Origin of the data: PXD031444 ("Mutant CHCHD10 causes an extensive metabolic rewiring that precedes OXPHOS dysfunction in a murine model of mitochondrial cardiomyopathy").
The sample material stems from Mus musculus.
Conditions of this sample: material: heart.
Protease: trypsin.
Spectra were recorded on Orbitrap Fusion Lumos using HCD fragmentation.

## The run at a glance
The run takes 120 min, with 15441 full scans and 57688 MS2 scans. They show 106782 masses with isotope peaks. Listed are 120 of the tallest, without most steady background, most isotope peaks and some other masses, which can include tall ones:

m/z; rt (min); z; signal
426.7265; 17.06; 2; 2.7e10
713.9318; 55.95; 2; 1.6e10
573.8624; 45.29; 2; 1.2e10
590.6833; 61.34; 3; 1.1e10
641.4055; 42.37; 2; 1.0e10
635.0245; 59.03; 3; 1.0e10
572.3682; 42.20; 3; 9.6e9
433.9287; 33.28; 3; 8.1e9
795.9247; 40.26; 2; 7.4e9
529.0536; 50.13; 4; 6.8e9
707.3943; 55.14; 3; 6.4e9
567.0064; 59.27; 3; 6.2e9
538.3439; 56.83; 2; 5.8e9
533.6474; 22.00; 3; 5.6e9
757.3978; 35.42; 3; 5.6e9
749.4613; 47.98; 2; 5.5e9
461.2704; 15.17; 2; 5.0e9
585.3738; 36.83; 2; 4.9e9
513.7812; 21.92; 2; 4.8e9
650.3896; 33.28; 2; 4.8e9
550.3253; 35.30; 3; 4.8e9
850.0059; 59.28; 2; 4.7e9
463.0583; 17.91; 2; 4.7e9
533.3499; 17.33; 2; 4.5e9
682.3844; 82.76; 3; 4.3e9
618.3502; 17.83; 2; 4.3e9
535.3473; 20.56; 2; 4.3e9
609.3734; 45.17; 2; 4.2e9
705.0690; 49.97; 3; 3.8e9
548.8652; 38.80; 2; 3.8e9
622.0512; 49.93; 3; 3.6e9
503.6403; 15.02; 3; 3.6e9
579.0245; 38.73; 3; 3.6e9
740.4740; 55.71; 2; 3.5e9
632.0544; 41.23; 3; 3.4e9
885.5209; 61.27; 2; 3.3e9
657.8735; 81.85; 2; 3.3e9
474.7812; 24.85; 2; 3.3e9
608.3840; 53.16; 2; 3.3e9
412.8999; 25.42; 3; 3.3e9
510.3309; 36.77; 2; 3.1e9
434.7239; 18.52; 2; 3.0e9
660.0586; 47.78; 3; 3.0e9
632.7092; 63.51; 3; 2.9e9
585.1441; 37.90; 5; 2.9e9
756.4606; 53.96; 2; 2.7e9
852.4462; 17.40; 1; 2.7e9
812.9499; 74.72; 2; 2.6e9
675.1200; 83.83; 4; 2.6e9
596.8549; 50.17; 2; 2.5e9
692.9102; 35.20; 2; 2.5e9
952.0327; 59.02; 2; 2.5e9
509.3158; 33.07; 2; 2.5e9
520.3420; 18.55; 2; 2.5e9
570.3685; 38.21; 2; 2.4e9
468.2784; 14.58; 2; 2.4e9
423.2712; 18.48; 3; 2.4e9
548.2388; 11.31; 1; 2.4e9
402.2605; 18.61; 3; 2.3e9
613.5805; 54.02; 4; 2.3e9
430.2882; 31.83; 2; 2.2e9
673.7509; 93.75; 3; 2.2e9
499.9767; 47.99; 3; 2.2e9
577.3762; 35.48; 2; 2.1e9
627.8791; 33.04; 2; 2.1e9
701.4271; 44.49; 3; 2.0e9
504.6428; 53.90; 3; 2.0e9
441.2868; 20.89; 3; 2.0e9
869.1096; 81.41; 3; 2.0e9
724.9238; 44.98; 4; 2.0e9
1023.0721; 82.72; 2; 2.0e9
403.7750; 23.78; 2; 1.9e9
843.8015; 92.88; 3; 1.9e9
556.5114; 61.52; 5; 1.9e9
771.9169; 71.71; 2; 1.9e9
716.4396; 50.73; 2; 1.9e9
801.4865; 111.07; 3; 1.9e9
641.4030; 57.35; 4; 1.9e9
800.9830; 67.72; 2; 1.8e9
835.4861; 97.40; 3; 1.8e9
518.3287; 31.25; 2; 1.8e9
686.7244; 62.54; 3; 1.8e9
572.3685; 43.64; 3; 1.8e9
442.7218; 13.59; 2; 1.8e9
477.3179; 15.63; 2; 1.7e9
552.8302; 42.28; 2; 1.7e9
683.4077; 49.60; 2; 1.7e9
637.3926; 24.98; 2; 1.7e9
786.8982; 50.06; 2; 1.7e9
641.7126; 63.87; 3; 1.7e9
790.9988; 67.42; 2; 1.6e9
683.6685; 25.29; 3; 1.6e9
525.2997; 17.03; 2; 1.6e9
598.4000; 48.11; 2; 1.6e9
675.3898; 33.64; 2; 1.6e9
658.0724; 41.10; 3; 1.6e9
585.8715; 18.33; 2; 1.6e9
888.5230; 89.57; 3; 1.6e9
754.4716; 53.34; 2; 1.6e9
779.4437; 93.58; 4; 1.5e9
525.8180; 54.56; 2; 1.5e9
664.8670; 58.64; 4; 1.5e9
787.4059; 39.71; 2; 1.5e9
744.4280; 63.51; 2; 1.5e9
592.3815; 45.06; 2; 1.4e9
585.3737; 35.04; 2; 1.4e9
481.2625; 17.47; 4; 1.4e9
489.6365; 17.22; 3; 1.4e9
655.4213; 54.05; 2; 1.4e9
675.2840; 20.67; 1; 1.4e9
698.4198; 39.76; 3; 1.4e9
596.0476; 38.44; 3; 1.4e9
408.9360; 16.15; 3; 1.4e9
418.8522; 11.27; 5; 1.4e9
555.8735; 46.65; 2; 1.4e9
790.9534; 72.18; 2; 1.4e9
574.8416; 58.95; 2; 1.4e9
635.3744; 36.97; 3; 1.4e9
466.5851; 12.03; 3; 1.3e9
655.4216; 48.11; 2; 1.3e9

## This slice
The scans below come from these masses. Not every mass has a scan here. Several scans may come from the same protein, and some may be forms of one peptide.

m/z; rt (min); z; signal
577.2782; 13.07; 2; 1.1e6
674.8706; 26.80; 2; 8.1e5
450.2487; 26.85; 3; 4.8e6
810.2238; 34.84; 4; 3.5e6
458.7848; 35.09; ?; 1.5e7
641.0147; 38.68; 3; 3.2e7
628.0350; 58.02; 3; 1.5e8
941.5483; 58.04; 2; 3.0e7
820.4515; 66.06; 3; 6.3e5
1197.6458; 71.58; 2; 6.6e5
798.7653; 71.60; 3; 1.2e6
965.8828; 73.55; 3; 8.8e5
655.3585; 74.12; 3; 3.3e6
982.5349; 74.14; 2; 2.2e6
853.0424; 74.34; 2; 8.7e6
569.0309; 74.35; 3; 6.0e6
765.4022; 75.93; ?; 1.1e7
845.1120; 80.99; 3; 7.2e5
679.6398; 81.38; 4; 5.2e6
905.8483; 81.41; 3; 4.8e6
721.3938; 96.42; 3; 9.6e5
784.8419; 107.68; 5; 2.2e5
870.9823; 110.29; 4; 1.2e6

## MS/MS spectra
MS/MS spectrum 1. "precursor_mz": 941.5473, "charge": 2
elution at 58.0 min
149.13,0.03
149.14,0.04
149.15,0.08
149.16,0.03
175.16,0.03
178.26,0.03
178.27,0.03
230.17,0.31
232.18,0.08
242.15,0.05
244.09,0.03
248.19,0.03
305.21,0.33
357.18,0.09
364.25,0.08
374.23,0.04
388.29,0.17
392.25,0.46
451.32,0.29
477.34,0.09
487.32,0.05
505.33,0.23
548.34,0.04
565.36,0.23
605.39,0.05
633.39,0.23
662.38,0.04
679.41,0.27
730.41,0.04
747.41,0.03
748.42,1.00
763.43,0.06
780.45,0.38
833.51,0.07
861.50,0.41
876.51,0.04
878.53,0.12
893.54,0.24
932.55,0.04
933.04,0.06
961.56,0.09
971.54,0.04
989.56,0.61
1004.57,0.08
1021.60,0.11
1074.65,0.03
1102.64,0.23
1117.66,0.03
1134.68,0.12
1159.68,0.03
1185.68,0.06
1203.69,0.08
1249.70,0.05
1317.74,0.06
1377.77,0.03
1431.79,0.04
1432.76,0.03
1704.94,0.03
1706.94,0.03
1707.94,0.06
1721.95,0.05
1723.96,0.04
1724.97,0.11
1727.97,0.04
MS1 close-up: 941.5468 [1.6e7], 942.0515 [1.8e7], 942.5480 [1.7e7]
Fragment assignments: [(242.15, "internal-LQ"), (244.09, "internal-QD"), (305.21, "whole tag"), (357.18, "internal-LQD"), (364.25, "a1"), (392.25, "b1"), (451.32, "y1"), (477.34, "a2"), (487.32, "b2-H2O"), (505.33, "b2"), (548.34, "y2-NH3"), (565.36, "y2"), (605.39, "a3"), (633.39, "b3"), (662.38, "y3-NH3"), (679.41, "y3"), (730.41, "b4-H2O"), (748.42, "b4"), (763.43, "y4-NH3"), (780.45, "y4"), (833.51, "a5"), (861.50, "b5"), (876.51, "y5-NH3"), (893.54, "y5"), (932.55, "precursor-H2O^2"), (933.04, "precursor-NH3^2"), (961.56, "a6"), (971.54, "b6-H2O"), (989.56, "b6"), (1004.57, "y6-NH3"), (1021.60, "y6"), (1074.65, "a7"), (1102.64, "b7"), (1117.66, "y7-NH3"), (1134.68, "y7"), (1185.68, "b8-H2O"), (1203.69, "b8"), (1249.70, "y8"), (1317.74, "b9"), (1377.77, "y9"), (1431.79, "b10")]
Candidate: [TMTpro]-SLQDLQLTNNK[TMTpro]
Reliability: secure
Alternative assignments: none in contention

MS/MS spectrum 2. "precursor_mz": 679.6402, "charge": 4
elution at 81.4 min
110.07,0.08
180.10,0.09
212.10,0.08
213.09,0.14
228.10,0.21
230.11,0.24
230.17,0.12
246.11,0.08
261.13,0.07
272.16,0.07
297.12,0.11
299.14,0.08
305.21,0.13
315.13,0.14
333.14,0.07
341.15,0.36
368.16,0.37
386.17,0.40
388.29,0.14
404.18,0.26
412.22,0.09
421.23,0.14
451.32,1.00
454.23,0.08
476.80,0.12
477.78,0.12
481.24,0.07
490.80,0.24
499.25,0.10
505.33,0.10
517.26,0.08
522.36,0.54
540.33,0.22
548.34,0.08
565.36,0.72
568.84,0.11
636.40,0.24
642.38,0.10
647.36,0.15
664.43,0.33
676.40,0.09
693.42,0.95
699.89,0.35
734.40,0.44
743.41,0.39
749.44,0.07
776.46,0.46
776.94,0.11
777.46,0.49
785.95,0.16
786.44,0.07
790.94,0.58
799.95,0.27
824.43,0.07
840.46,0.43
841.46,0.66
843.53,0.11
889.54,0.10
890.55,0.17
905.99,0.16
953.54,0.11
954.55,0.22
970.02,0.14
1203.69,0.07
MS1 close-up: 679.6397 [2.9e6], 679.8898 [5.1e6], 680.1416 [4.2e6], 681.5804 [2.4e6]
Fragment assignments: [(110.07, "immonium H"), (305.21, "whole tag"), (341.15, "internal-PDQ"), (451.32, "y1"), (454.23, "internal-LPDQ"), (490.80, "b7^2"), (505.33, "b2"), (540.33, "b8^2"), (548.34, "y2-NH3"), (565.36, "y2"), (568.84, "b9^2"), (642.38, "b10^2"), (664.43, "y3"), (699.89, "b11^2"), (734.40, "b12-H2O^2"), (743.41, "b12^2"), (790.94, "b13-H2O^2"), (799.95, "b13^2"), (843.53, "b6"), (905.99, "b15^2"), (970.02, "b16^2")]
Candidate: [TMTpro]-TVPLAGHVGFDSLPDQLVNK[TMTpro]
Reliability: secure
Alternative assignments: none in contention

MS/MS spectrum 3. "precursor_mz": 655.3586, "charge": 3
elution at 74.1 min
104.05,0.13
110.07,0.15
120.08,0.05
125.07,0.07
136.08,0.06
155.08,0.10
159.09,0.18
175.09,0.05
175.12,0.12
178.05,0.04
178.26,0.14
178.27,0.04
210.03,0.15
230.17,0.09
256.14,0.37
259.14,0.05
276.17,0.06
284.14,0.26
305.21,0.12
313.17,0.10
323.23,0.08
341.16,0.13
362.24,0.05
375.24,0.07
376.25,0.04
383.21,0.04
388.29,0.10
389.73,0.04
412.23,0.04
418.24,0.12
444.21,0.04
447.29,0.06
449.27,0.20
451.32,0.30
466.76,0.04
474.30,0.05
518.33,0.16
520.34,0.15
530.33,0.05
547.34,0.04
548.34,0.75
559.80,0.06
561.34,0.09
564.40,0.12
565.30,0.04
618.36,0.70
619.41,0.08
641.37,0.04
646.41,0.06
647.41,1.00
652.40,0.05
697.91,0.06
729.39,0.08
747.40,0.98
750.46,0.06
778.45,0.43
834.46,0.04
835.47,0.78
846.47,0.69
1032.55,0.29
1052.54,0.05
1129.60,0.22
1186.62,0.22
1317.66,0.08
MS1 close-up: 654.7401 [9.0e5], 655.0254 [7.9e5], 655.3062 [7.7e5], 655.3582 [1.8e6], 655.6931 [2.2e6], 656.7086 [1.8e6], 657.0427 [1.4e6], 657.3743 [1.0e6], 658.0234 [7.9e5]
Fragment assignments: [(104.05, "immonium M"), (155.08, "internal-GP"), (159.09, "immonium W"), (175.12, "y1"), (256.14, "internal-PW-CO"), (259.14, "y2-NH3"), (276.17, "y2"), (284.14, "internal-PW"), (305.21, "whole tag"), (341.16, "internal-GPW"), (362.24, "b1"), (375.24, "y3"), (383.21, "internal-PWV"), (449.27, "b2"), (474.30, "y4"), (520.34, "a3"), (530.33, "b3-H2O"), (548.34, "b3"), (561.34, "y5"), (565.30, "y10^2"), (618.36, "y6"), (619.41, "a4"), (647.41, "b4"), (729.39, "y7-H2O"), (747.40, "y7"), (778.45, "b5"), (835.47, "b6"), (846.47, "y8"), (1032.55, "y9"), (1129.60, "y10"), (1186.62, "y11"), (1317.66, "y12")]
Candidate: [TMTpro]-GSVVMGPWVEGSVVTR
Reliability: secure
Alternative assignments: none in contention

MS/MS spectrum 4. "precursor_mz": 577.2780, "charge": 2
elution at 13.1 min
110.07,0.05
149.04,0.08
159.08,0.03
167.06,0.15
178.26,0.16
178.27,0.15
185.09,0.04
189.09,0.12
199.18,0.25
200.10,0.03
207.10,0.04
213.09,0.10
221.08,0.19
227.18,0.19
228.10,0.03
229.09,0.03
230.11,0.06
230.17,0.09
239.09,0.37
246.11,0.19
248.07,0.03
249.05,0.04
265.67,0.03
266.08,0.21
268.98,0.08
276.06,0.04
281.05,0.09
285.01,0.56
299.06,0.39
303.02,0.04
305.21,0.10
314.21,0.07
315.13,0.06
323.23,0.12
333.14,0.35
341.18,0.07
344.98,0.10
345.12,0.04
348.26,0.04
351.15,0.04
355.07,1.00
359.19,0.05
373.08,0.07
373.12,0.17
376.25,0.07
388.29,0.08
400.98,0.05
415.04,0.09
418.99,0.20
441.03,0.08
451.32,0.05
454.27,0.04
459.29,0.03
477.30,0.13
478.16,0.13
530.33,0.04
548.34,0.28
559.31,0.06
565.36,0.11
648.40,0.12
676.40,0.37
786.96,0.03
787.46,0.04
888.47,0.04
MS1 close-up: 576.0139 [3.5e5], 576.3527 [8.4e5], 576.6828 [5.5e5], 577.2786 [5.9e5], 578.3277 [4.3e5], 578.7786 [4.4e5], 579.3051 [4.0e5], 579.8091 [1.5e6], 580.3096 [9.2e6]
Fragment assignments: [(248.07, "y2-H2O"), (266.08, "y2"), (305.21, "whole tag"), (348.26, "a1"), (376.25, "b1"), (459.29, "b2-H2O"), (477.30, "b2"), (478.16, "y4"), (530.33, "b3-H2O"), (548.34, "b3"), (648.40, "a4"), (676.40, "b4"), (888.47, "b6")]
Candidate: [TMTpro]-ATAQPDC[Carbamidomethyl]S
Reliability: secure
Alternative assignments: none in contention

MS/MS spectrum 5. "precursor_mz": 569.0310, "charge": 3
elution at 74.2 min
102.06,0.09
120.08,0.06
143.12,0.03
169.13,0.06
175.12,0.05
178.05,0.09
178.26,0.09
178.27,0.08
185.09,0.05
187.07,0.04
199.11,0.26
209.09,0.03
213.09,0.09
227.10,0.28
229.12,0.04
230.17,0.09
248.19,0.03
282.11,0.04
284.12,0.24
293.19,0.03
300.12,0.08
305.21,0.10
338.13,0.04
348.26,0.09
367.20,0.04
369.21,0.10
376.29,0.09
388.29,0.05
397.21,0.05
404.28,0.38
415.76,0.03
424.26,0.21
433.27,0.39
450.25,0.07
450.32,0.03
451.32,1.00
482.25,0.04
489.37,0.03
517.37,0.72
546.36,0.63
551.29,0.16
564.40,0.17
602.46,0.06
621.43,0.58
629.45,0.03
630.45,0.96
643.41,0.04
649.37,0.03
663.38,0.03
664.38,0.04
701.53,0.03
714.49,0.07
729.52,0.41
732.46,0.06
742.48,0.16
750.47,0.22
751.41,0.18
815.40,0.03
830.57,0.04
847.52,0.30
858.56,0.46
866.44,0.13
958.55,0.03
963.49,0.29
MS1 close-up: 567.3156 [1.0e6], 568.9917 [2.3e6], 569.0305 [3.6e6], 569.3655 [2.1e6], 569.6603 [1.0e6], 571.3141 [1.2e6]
Fragment assignments: [(102.06, "immonium E"), (187.07, "internal-EG"), (199.11, "internal-EP-CO"), (209.09, "internal-EP-H2O"), (227.10, "internal-EP"), (229.12, "internal-VE"), (284.12, "internal-PEG"), (305.21, "whole tag"), (376.29, "a1"), (397.21, "internal-PEGI"), (404.28, "b1"), (424.26, "y5^2"), (451.32, "y1"), (489.37, "a2"), (517.37, "b2"), (564.40, "y2"), (602.46, "a3"), (621.43, "y3"), (630.45, "b3"), (701.53, "a4"), (729.52, "b4"), (732.46, "y4-H2O"), (750.47, "y4"), (830.57, "a5"), (847.52, "y5"), (858.56, "b5"), (958.55, "y6-H2O")]
Candidate: [TMTpro]-VLIVEPEGIK[TMTpro]
Reliability: secure
Alternative assignments: none in contention

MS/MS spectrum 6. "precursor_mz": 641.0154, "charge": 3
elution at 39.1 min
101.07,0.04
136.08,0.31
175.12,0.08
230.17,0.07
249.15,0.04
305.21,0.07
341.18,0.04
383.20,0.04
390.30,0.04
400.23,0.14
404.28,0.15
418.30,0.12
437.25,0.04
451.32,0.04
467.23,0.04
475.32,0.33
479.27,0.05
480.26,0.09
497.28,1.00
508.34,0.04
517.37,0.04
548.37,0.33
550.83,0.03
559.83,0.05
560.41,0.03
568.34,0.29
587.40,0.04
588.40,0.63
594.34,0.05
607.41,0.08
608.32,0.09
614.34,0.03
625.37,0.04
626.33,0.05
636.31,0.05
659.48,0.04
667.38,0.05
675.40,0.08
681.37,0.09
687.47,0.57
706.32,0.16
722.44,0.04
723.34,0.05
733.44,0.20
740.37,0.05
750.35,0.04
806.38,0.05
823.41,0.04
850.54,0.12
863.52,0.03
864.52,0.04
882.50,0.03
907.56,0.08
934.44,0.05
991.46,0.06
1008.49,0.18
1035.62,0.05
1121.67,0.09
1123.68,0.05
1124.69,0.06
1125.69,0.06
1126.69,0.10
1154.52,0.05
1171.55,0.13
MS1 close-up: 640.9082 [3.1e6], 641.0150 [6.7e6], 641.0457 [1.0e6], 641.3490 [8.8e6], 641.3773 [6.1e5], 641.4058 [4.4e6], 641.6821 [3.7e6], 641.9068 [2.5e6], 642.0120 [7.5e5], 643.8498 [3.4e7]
Fragment assignments: no ion series assigned
Candidate: no peptide assigned

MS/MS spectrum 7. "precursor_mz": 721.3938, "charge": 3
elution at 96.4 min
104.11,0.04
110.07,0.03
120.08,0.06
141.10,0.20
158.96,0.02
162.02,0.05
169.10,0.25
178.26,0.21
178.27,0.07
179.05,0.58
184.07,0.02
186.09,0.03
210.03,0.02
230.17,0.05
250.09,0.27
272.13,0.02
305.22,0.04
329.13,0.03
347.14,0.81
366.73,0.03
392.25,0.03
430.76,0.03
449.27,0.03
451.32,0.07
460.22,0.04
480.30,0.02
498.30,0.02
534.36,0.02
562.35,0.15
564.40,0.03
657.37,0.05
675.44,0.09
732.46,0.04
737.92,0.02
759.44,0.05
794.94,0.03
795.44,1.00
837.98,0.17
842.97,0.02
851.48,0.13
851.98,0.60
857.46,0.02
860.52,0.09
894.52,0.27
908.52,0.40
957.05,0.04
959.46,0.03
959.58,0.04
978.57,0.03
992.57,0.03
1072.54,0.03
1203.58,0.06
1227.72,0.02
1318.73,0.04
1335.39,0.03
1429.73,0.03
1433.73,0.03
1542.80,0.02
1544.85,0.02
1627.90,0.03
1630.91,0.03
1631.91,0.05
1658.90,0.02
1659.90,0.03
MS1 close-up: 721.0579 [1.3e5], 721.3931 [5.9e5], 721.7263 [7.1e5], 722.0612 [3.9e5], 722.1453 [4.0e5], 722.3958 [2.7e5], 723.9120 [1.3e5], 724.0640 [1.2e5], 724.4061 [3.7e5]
Fragment assignments: [(141.10, "internal-PA-CO"), (169.10, "internal-PA"), (179.05, "y1"), (186.09, "internal-GQ"), (250.09, "y2"), (272.13, "internal-DR"), (305.22, "whole tag"), (329.13, "y3-H2O"), (347.14, "y3"), (392.25, "b1"), (449.27, "b2"), (460.22, "y4"), (498.30, "internal-RDII"), (534.36, "a3"), (562.35, "b3"), (675.44, "b4"), (732.46, "b5"), (737.92, "b11^2"), (795.44, "b12^2"), (842.97, "b13-H2O^2"), (851.98, "b13^2"), (857.46, "y15^2"), (860.52, "b6"), (908.52, "b14^2"), (957.05, "b15^2"), (959.46, "y8"), (959.58, "b7"), (992.57, "b16^2"), (1072.54, "y9"), (1203.58, "y10"), (1318.73, "b10")]
Candidate: [TMTpro]-SGLLGQVMLDRDIIPAC[Carbamidomethyl]
Reliability: secure
Alternative assignments: none in contention

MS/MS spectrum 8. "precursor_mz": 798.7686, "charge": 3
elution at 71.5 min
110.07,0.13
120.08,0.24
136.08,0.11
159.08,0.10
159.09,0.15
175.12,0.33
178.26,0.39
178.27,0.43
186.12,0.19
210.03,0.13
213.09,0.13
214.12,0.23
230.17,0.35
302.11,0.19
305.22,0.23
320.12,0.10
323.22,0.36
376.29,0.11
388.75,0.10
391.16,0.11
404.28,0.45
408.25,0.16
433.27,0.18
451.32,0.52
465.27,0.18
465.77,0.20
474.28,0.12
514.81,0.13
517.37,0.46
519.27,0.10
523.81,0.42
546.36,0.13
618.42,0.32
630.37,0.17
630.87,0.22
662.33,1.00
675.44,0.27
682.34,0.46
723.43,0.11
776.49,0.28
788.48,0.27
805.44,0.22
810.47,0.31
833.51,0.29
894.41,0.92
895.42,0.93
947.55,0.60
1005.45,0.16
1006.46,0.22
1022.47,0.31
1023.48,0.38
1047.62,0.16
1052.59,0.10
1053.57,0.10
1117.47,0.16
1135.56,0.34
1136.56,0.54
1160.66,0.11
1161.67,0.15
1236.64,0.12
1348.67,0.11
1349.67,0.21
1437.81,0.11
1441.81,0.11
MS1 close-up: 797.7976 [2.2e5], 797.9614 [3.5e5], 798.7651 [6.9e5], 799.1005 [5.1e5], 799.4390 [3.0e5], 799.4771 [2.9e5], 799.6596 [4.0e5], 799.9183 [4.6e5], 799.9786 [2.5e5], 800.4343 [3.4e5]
Fragment assignments: [(136.08, "immonium Y"), (175.12, "y1"), (305.22, "whole tag"), (376.29, "a1"), (404.28, "b1"), (517.37, "b2"), (519.27, "y5"), (618.42, "b3"), (675.44, "b4"), (682.34, "y6"), (776.49, "b5"), (833.51, "b6"), (894.41, "y8"), (895.42, "y8 13C"), (947.55, "b7"), (1005.45, "y9-NH3"), (1022.47, "y9"), (1023.48, "y9 13C"), (1135.56, "y10"), (1160.66, "b9"), (1161.67, "b9 13C"), (1348.67, "y12")]
Candidate: [TMTpro]-VLTGTGNVNVIQPDYAMAAR
Reliability: secure
Alternative assignments: none in contention

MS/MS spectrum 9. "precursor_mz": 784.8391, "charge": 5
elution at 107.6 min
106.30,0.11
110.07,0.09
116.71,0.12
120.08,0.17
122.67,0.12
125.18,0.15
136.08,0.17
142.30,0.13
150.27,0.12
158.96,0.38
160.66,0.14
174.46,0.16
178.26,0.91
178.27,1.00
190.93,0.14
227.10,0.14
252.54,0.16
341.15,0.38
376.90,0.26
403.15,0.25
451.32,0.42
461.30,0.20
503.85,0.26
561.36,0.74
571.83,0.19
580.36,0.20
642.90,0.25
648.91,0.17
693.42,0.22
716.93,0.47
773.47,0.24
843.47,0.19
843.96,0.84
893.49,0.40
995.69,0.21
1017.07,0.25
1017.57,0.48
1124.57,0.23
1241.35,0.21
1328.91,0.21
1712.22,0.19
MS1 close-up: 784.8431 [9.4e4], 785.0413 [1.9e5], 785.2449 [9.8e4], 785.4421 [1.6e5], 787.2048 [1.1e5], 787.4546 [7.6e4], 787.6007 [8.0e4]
Fragment assignments: [(120.08, "immonium F"), (136.08, "immonium Y"), (341.15, "internal-PEN"), (403.15, "internal-TGED"), (451.32, "y1"), (461.30, "b2"), (503.85, "b4^2"), (561.36, "b5^2"), (642.90, "b6^2"), (693.42, "b7^2"), (716.93, "y11^2"), (773.47, "y12^2"), (843.96, "b10^2"), (893.49, "b11^2"), (1017.07, "y16^2"), (1017.57, "y16^2 13C")]
Candidate: [TMTpro]-GVLK[TMTpro]DYTGEDVTPENFLAVLRGDAEAVK[TMTpro] as its M+1 isotope
Reliability: favoured
Alternative assignments: [TMTpro]-GVLK[TMTpro]DYTGEDVTPEN[Deamidated]FLAVLRGDAEAVK[TMTpro], outside chance

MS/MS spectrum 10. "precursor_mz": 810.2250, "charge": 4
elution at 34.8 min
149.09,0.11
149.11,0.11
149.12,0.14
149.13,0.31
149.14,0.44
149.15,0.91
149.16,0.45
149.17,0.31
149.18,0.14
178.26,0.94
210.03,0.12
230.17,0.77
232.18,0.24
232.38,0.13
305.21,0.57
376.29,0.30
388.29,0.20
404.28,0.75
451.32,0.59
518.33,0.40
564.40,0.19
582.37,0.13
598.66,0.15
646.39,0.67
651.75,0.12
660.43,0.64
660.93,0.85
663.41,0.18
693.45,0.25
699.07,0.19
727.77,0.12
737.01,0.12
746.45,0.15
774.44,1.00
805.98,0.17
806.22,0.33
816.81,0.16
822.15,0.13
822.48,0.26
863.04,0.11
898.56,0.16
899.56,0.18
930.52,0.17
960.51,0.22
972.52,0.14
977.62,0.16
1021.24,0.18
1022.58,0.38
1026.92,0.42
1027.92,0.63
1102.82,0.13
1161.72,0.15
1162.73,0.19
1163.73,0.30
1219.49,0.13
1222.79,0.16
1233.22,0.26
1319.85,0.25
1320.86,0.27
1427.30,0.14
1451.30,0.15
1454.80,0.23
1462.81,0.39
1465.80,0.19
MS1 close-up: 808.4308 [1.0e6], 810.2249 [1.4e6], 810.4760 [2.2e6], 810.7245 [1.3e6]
Fragment assignments: [(305.21, "whole tag"), (376.29, "a1"), (404.28, "b1"), (451.32, "y1"), (518.33, "b2"), (564.40, "y2"), (646.39, "b3"), (651.75, "y9^3"), (660.43, "y6^2"), (660.93, "y6^2 13C"), (693.45, "y3"), (746.45, "a4"), (774.44, "b4"), (822.15, "y14^3"), (822.48, "y14^3 13C"), (1222.79, "y5"), (1319.85, "y6"), (1320.86, "y6 13C")]
Candidate: [TMTpro]-VNQQPNANDK[TMTpro]NSPPK[TMTpro]EIK[TMTpro]
Reliability: secure
Alternative assignments: none in contention

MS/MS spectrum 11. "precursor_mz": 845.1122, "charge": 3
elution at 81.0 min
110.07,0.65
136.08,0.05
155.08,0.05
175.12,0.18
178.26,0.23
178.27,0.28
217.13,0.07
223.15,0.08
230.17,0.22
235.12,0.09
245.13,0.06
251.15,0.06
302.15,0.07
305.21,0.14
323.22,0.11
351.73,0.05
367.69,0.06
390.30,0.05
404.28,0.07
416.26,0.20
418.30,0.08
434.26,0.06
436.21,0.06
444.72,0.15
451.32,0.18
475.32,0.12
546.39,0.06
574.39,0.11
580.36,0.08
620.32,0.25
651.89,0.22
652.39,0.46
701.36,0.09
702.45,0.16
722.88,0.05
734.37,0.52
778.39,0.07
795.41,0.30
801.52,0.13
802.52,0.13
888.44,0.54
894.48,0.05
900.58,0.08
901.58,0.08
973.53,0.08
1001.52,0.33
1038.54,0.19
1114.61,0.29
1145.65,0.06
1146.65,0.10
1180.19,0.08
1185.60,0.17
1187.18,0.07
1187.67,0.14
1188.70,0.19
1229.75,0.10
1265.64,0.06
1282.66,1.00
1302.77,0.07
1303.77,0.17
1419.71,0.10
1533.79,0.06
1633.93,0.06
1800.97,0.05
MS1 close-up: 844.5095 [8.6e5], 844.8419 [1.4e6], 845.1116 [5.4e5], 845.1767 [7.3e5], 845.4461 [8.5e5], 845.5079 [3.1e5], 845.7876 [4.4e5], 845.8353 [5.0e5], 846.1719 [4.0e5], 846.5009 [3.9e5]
Fragment assignments: [(110.07, "immonium H"), (136.08, "immonium Y"), (155.08, "internal-PG"), (175.12, "y1"), (217.13, "internal-PF-CO"), (223.15, "internal-LH-CO"), (235.12, "internal-HP"), (245.13, "internal-PF"), (251.15, "internal-LH"), (302.15, "internal-PFG"), (305.21, "whole tag"), (434.26, "b1"), (620.32, "b3"), (701.36, "y13-H2O^2"), (734.37, "b4"), (778.39, "y7-NH3"), (795.41, "y7"), (888.44, "b6"), (894.48, "y8"), (973.53, "a7"), (1001.52, "b7"), (1038.54, "y10"), (1114.61, "b8"), (1185.60, "y11"), (1265.64, "y12-NH3"), (1282.66, "y12"), (1419.71, "y13")]
Candidate: [TMTpro]-EADNPGILHPFGSVPFGYGVR
Reliability: secure
Alternative assignments: none in contention
Likely also present: [TMTpro]-LGVQVVITDPEK[TMTpro]LDQIR (3+), giving y3 416.26, b2 475.32, b3 574.39, b4 702.45, b5 801.52, b6 900.58, b9 1229.75, y8 1302.77

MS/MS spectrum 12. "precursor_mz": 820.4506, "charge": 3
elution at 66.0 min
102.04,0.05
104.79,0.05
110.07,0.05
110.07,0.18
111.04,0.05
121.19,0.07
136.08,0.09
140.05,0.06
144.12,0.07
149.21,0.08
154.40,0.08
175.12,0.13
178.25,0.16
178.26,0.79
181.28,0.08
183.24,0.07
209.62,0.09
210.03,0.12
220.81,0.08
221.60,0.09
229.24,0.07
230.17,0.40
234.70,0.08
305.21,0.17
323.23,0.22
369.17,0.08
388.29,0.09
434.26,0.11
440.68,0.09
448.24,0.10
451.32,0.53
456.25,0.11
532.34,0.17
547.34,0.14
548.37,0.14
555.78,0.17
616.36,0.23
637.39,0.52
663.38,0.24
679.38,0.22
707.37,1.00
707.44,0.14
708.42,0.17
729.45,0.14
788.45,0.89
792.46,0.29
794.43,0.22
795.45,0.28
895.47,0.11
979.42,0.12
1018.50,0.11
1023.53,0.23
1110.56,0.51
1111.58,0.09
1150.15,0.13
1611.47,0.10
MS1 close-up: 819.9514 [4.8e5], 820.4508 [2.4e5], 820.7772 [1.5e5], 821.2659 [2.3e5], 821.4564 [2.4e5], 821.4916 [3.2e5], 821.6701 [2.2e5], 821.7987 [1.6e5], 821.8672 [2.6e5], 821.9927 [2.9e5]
Fragment assignments: [(305.21, "whole tag"), (451.32, "y1"), (456.25, "internal-PSSLA"), (532.34, "b2"), (637.39, "y3"), (663.38, "b3"), (708.42, "y4"), (794.43, "b4"), (795.45, "y5"), (895.47, "b5"), (1023.53, "b6"), (1110.56, "b7")]
Candidate: [TMTpro]-NIMMTQSPSSLAVSAGEK[TMTpro]
Reliability: probable
Alternative assignments: none in contention

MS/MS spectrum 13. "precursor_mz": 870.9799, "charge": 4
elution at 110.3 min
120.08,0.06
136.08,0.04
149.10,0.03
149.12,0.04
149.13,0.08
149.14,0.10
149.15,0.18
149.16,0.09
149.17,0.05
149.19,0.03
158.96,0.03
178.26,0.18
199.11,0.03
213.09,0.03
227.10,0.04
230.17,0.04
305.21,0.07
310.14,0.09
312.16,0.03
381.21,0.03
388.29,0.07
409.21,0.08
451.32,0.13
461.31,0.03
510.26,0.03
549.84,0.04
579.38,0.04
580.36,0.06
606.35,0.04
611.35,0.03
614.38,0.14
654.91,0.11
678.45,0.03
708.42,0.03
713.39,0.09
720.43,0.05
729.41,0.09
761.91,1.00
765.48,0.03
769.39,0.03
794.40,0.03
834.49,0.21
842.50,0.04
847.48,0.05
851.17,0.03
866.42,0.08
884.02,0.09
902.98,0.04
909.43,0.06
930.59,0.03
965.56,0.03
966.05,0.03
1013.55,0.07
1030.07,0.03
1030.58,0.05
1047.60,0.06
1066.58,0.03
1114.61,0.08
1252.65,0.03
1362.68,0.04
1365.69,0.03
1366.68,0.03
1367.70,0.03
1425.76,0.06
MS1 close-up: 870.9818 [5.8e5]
Fragment assignments: [(120.08, "immonium F"), (136.08, "immonium Y"), (305.21, "whole tag"), (451.32, "y1"), (549.84, "b4^2"), (580.36, "y2"), (654.91, "b6^2"), (708.42, "y3"), (720.43, "b7^2"), (834.49, "b9^2"), (884.02, "b10^2"), (965.56, "b11^2"), (1030.07, "b12^2"), (1030.58, "y6-NH3"), (1047.60, "y6")]
Candidate: [TMTpro]-DVK[TMTpro]FPLMLDVYELC[Carbamidomethyl]TPELQEK[TMTpro] as its M+1 isotope
Reliability: secure
Alternative assignments: none in contention

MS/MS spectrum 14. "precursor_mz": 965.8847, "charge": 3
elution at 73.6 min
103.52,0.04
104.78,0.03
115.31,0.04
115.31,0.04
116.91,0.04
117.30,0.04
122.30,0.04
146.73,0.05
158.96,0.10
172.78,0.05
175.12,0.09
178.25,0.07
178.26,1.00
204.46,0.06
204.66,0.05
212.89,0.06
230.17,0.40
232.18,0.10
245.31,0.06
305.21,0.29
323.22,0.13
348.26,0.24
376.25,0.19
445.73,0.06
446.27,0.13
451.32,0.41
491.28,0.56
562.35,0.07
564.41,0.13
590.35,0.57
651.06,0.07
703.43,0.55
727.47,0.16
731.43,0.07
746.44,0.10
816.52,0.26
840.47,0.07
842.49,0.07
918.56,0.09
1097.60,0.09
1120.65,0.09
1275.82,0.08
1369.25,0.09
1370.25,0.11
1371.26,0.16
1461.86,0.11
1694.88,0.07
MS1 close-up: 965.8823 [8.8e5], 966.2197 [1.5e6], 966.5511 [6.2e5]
Fragment assignments: [(305.21, "whole tag"), (348.26, "a1"), (376.25, "b1"), (451.32, "y1"), (491.28, "b2"), (562.35, "a3"), (564.41, "y2"), (590.35, "b3"), (703.43, "b4"), (727.47, "y3"), (816.52, "b5"), (842.49, "y4")]
Candidate: [TMTpro]-ADVIITSGGVSMGEK[TMTpro]DYLK[TMTpro]
Reliability: secure
Alternative assignments: none in contention

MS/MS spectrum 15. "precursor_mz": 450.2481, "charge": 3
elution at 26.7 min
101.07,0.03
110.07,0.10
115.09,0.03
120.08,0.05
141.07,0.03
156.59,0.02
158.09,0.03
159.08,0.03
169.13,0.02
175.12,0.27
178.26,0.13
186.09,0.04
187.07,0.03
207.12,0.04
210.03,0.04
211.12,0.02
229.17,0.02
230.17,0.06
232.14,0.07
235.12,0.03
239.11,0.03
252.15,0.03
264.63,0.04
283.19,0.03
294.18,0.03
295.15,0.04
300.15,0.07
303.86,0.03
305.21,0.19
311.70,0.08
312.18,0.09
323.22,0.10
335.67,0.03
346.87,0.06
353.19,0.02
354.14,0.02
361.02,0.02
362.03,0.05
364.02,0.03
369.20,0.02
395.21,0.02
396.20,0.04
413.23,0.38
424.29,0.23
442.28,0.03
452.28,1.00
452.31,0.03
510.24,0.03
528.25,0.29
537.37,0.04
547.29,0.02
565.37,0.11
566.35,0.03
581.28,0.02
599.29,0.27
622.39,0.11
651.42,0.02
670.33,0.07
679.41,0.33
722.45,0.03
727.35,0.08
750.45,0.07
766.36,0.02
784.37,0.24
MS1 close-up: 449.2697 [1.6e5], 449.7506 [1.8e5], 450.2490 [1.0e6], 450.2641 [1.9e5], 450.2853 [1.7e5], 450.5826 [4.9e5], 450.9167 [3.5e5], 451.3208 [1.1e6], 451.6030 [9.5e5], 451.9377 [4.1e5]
Fragment assignments: [(110.07, "immonium H"), (120.08, "immonium F"), (156.59, "y2^2"), (158.09, "y1-NH3"), (159.08, "internal-AD-CO"), (175.12, "y1"), (186.09, "internal-GGA"), (187.07, "internal-AD"), (207.12, "y3^2"), (211.12, "internal-TH-CO"), (239.11, "internal-TH"), (264.63, "y4^2"), (295.15, "y2-NH3"), (300.15, "y5^2"), (305.21, "whole tag"), (312.18, "y2"), (335.67, "y6^2"), (354.14, "internal-DTH"), (395.21, "y3-H2O"), (396.20, "y3-NH3"), (413.23, "y3"), (424.29, "a1"), (452.28, "b1"), (510.24, "y4-H2O"), (528.25, "y4"), (537.37, "a2"), (565.37, "b2"), (581.28, "y5-H2O"), (599.29, "y5"), (622.39, "b3"), (651.42, "a4"), (670.33, "y6"), (679.41, "b4"), (722.45, "a5"), (727.35, "y7"), (750.45, "b5"), (766.36, "y8-H2O"), (784.37, "y8")]
Candidate: [TMTpro]-FIGGAADTHR
Reliability: secure
Alternative assignments: none in contention

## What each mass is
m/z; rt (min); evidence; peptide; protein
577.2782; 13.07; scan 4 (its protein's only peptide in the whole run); [TMTpro]-ATAQPDC[Carbamidomethyl]S; Fam114a1 (rests on one peptide)
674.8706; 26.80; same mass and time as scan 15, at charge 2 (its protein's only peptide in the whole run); [TMTpro]-FIGGAADTHR; Glrx2 (rests on one peptide)
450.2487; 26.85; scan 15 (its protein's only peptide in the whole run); [TMTpro]-FIGGAADTHR; Glrx2 (rests on one peptide)
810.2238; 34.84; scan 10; [TMTpro]-VNQQPNANDK[TMTpro]NSPPK[TMTpro]EIK[TMTpro]; Usp14
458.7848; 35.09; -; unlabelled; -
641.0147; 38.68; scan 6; unlabelled; -
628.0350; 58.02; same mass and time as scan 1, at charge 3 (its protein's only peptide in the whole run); [TMTpro]-SLQDLQLTNNK[TMTpro]; Lum (rests on one peptide)
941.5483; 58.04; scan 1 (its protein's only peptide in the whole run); [TMTpro]-SLQDLQLTNNK[TMTpro]; Lum (rests on one peptide)
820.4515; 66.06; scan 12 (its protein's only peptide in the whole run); [TMTpro]-NIMMTQSPSSLAVSAGEK[TMTpro]; Igkv8-27 (rests on one peptide)
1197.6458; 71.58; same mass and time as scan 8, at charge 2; [TMTpro]-VLTGTGNVNVIQPDYAMAAR; Mtg1
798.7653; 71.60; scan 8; [TMTpro]-VLTGTGNVNVIQPDYAMAAR; Mtg1
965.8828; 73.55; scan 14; [TMTpro]-ADVIITSGGVSMGEK[TMTpro]DYLK[TMTpro]; Gphn
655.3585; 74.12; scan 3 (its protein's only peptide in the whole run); [TMTpro]-GSVVMGPWVEGSVVTR; Proz (rests on one peptide)
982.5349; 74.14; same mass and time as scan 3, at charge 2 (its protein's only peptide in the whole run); [TMTpro]-GSVVMGPWVEGSVVTR; Proz (rests on one peptide)
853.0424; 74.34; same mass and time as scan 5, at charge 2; [TMTpro]-VLIVEPEGIK[TMTpro]; Mug1 (or a close relative)
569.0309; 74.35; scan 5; [TMTpro]-VLIVEPEGIK[TMTpro]; Mug1 (or a close relative)
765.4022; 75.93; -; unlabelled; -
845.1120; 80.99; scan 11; [TMTpro]-EADNPGILHPFGSVPFGYGVR; Cyp27a1
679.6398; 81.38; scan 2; [TMTpro]-TVPLAGHVGFDSLPDQLVNK[TMTpro]; Septin6
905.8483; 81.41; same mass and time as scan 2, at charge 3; [TMTpro]-TVPLAGHVGFDSLPDQLVNK[TMTpro]; Septin6
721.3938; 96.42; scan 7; [TMTpro]-SGLLGQVMLDRDIIPAC[Carbamidomethyl]; Mtg1
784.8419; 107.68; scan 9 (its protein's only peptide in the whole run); [TMTpro]-GVLK[TMTpro]DYTGEDVTPENFLAVLRGDAEAVK[TMTpro] as its M+1 isotope (uncertain); Lgmn (rests on one peptide)
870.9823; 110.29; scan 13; [TMTpro]-DVK[TMTpro]FPLMLDVYELC[Carbamidomethyl]TPELQEK[TMTpro] as its M+1 isotope; Usp14

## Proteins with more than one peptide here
- Scans 7 and 8: 2 peptides of Mitochondrial ribosome-associated GTPase 1 (Mtg1, Q8R2R6). These scans cover residues 283-302 and 310-326 of its 326 residues.
- Scans 10 and 13: 2 peptides of Ubiquitin carboxyl-terminal hydrolase 14 (Usp14, Q9JMA1). These scans cover residues 346-366 and 382-399 of its 493 residues.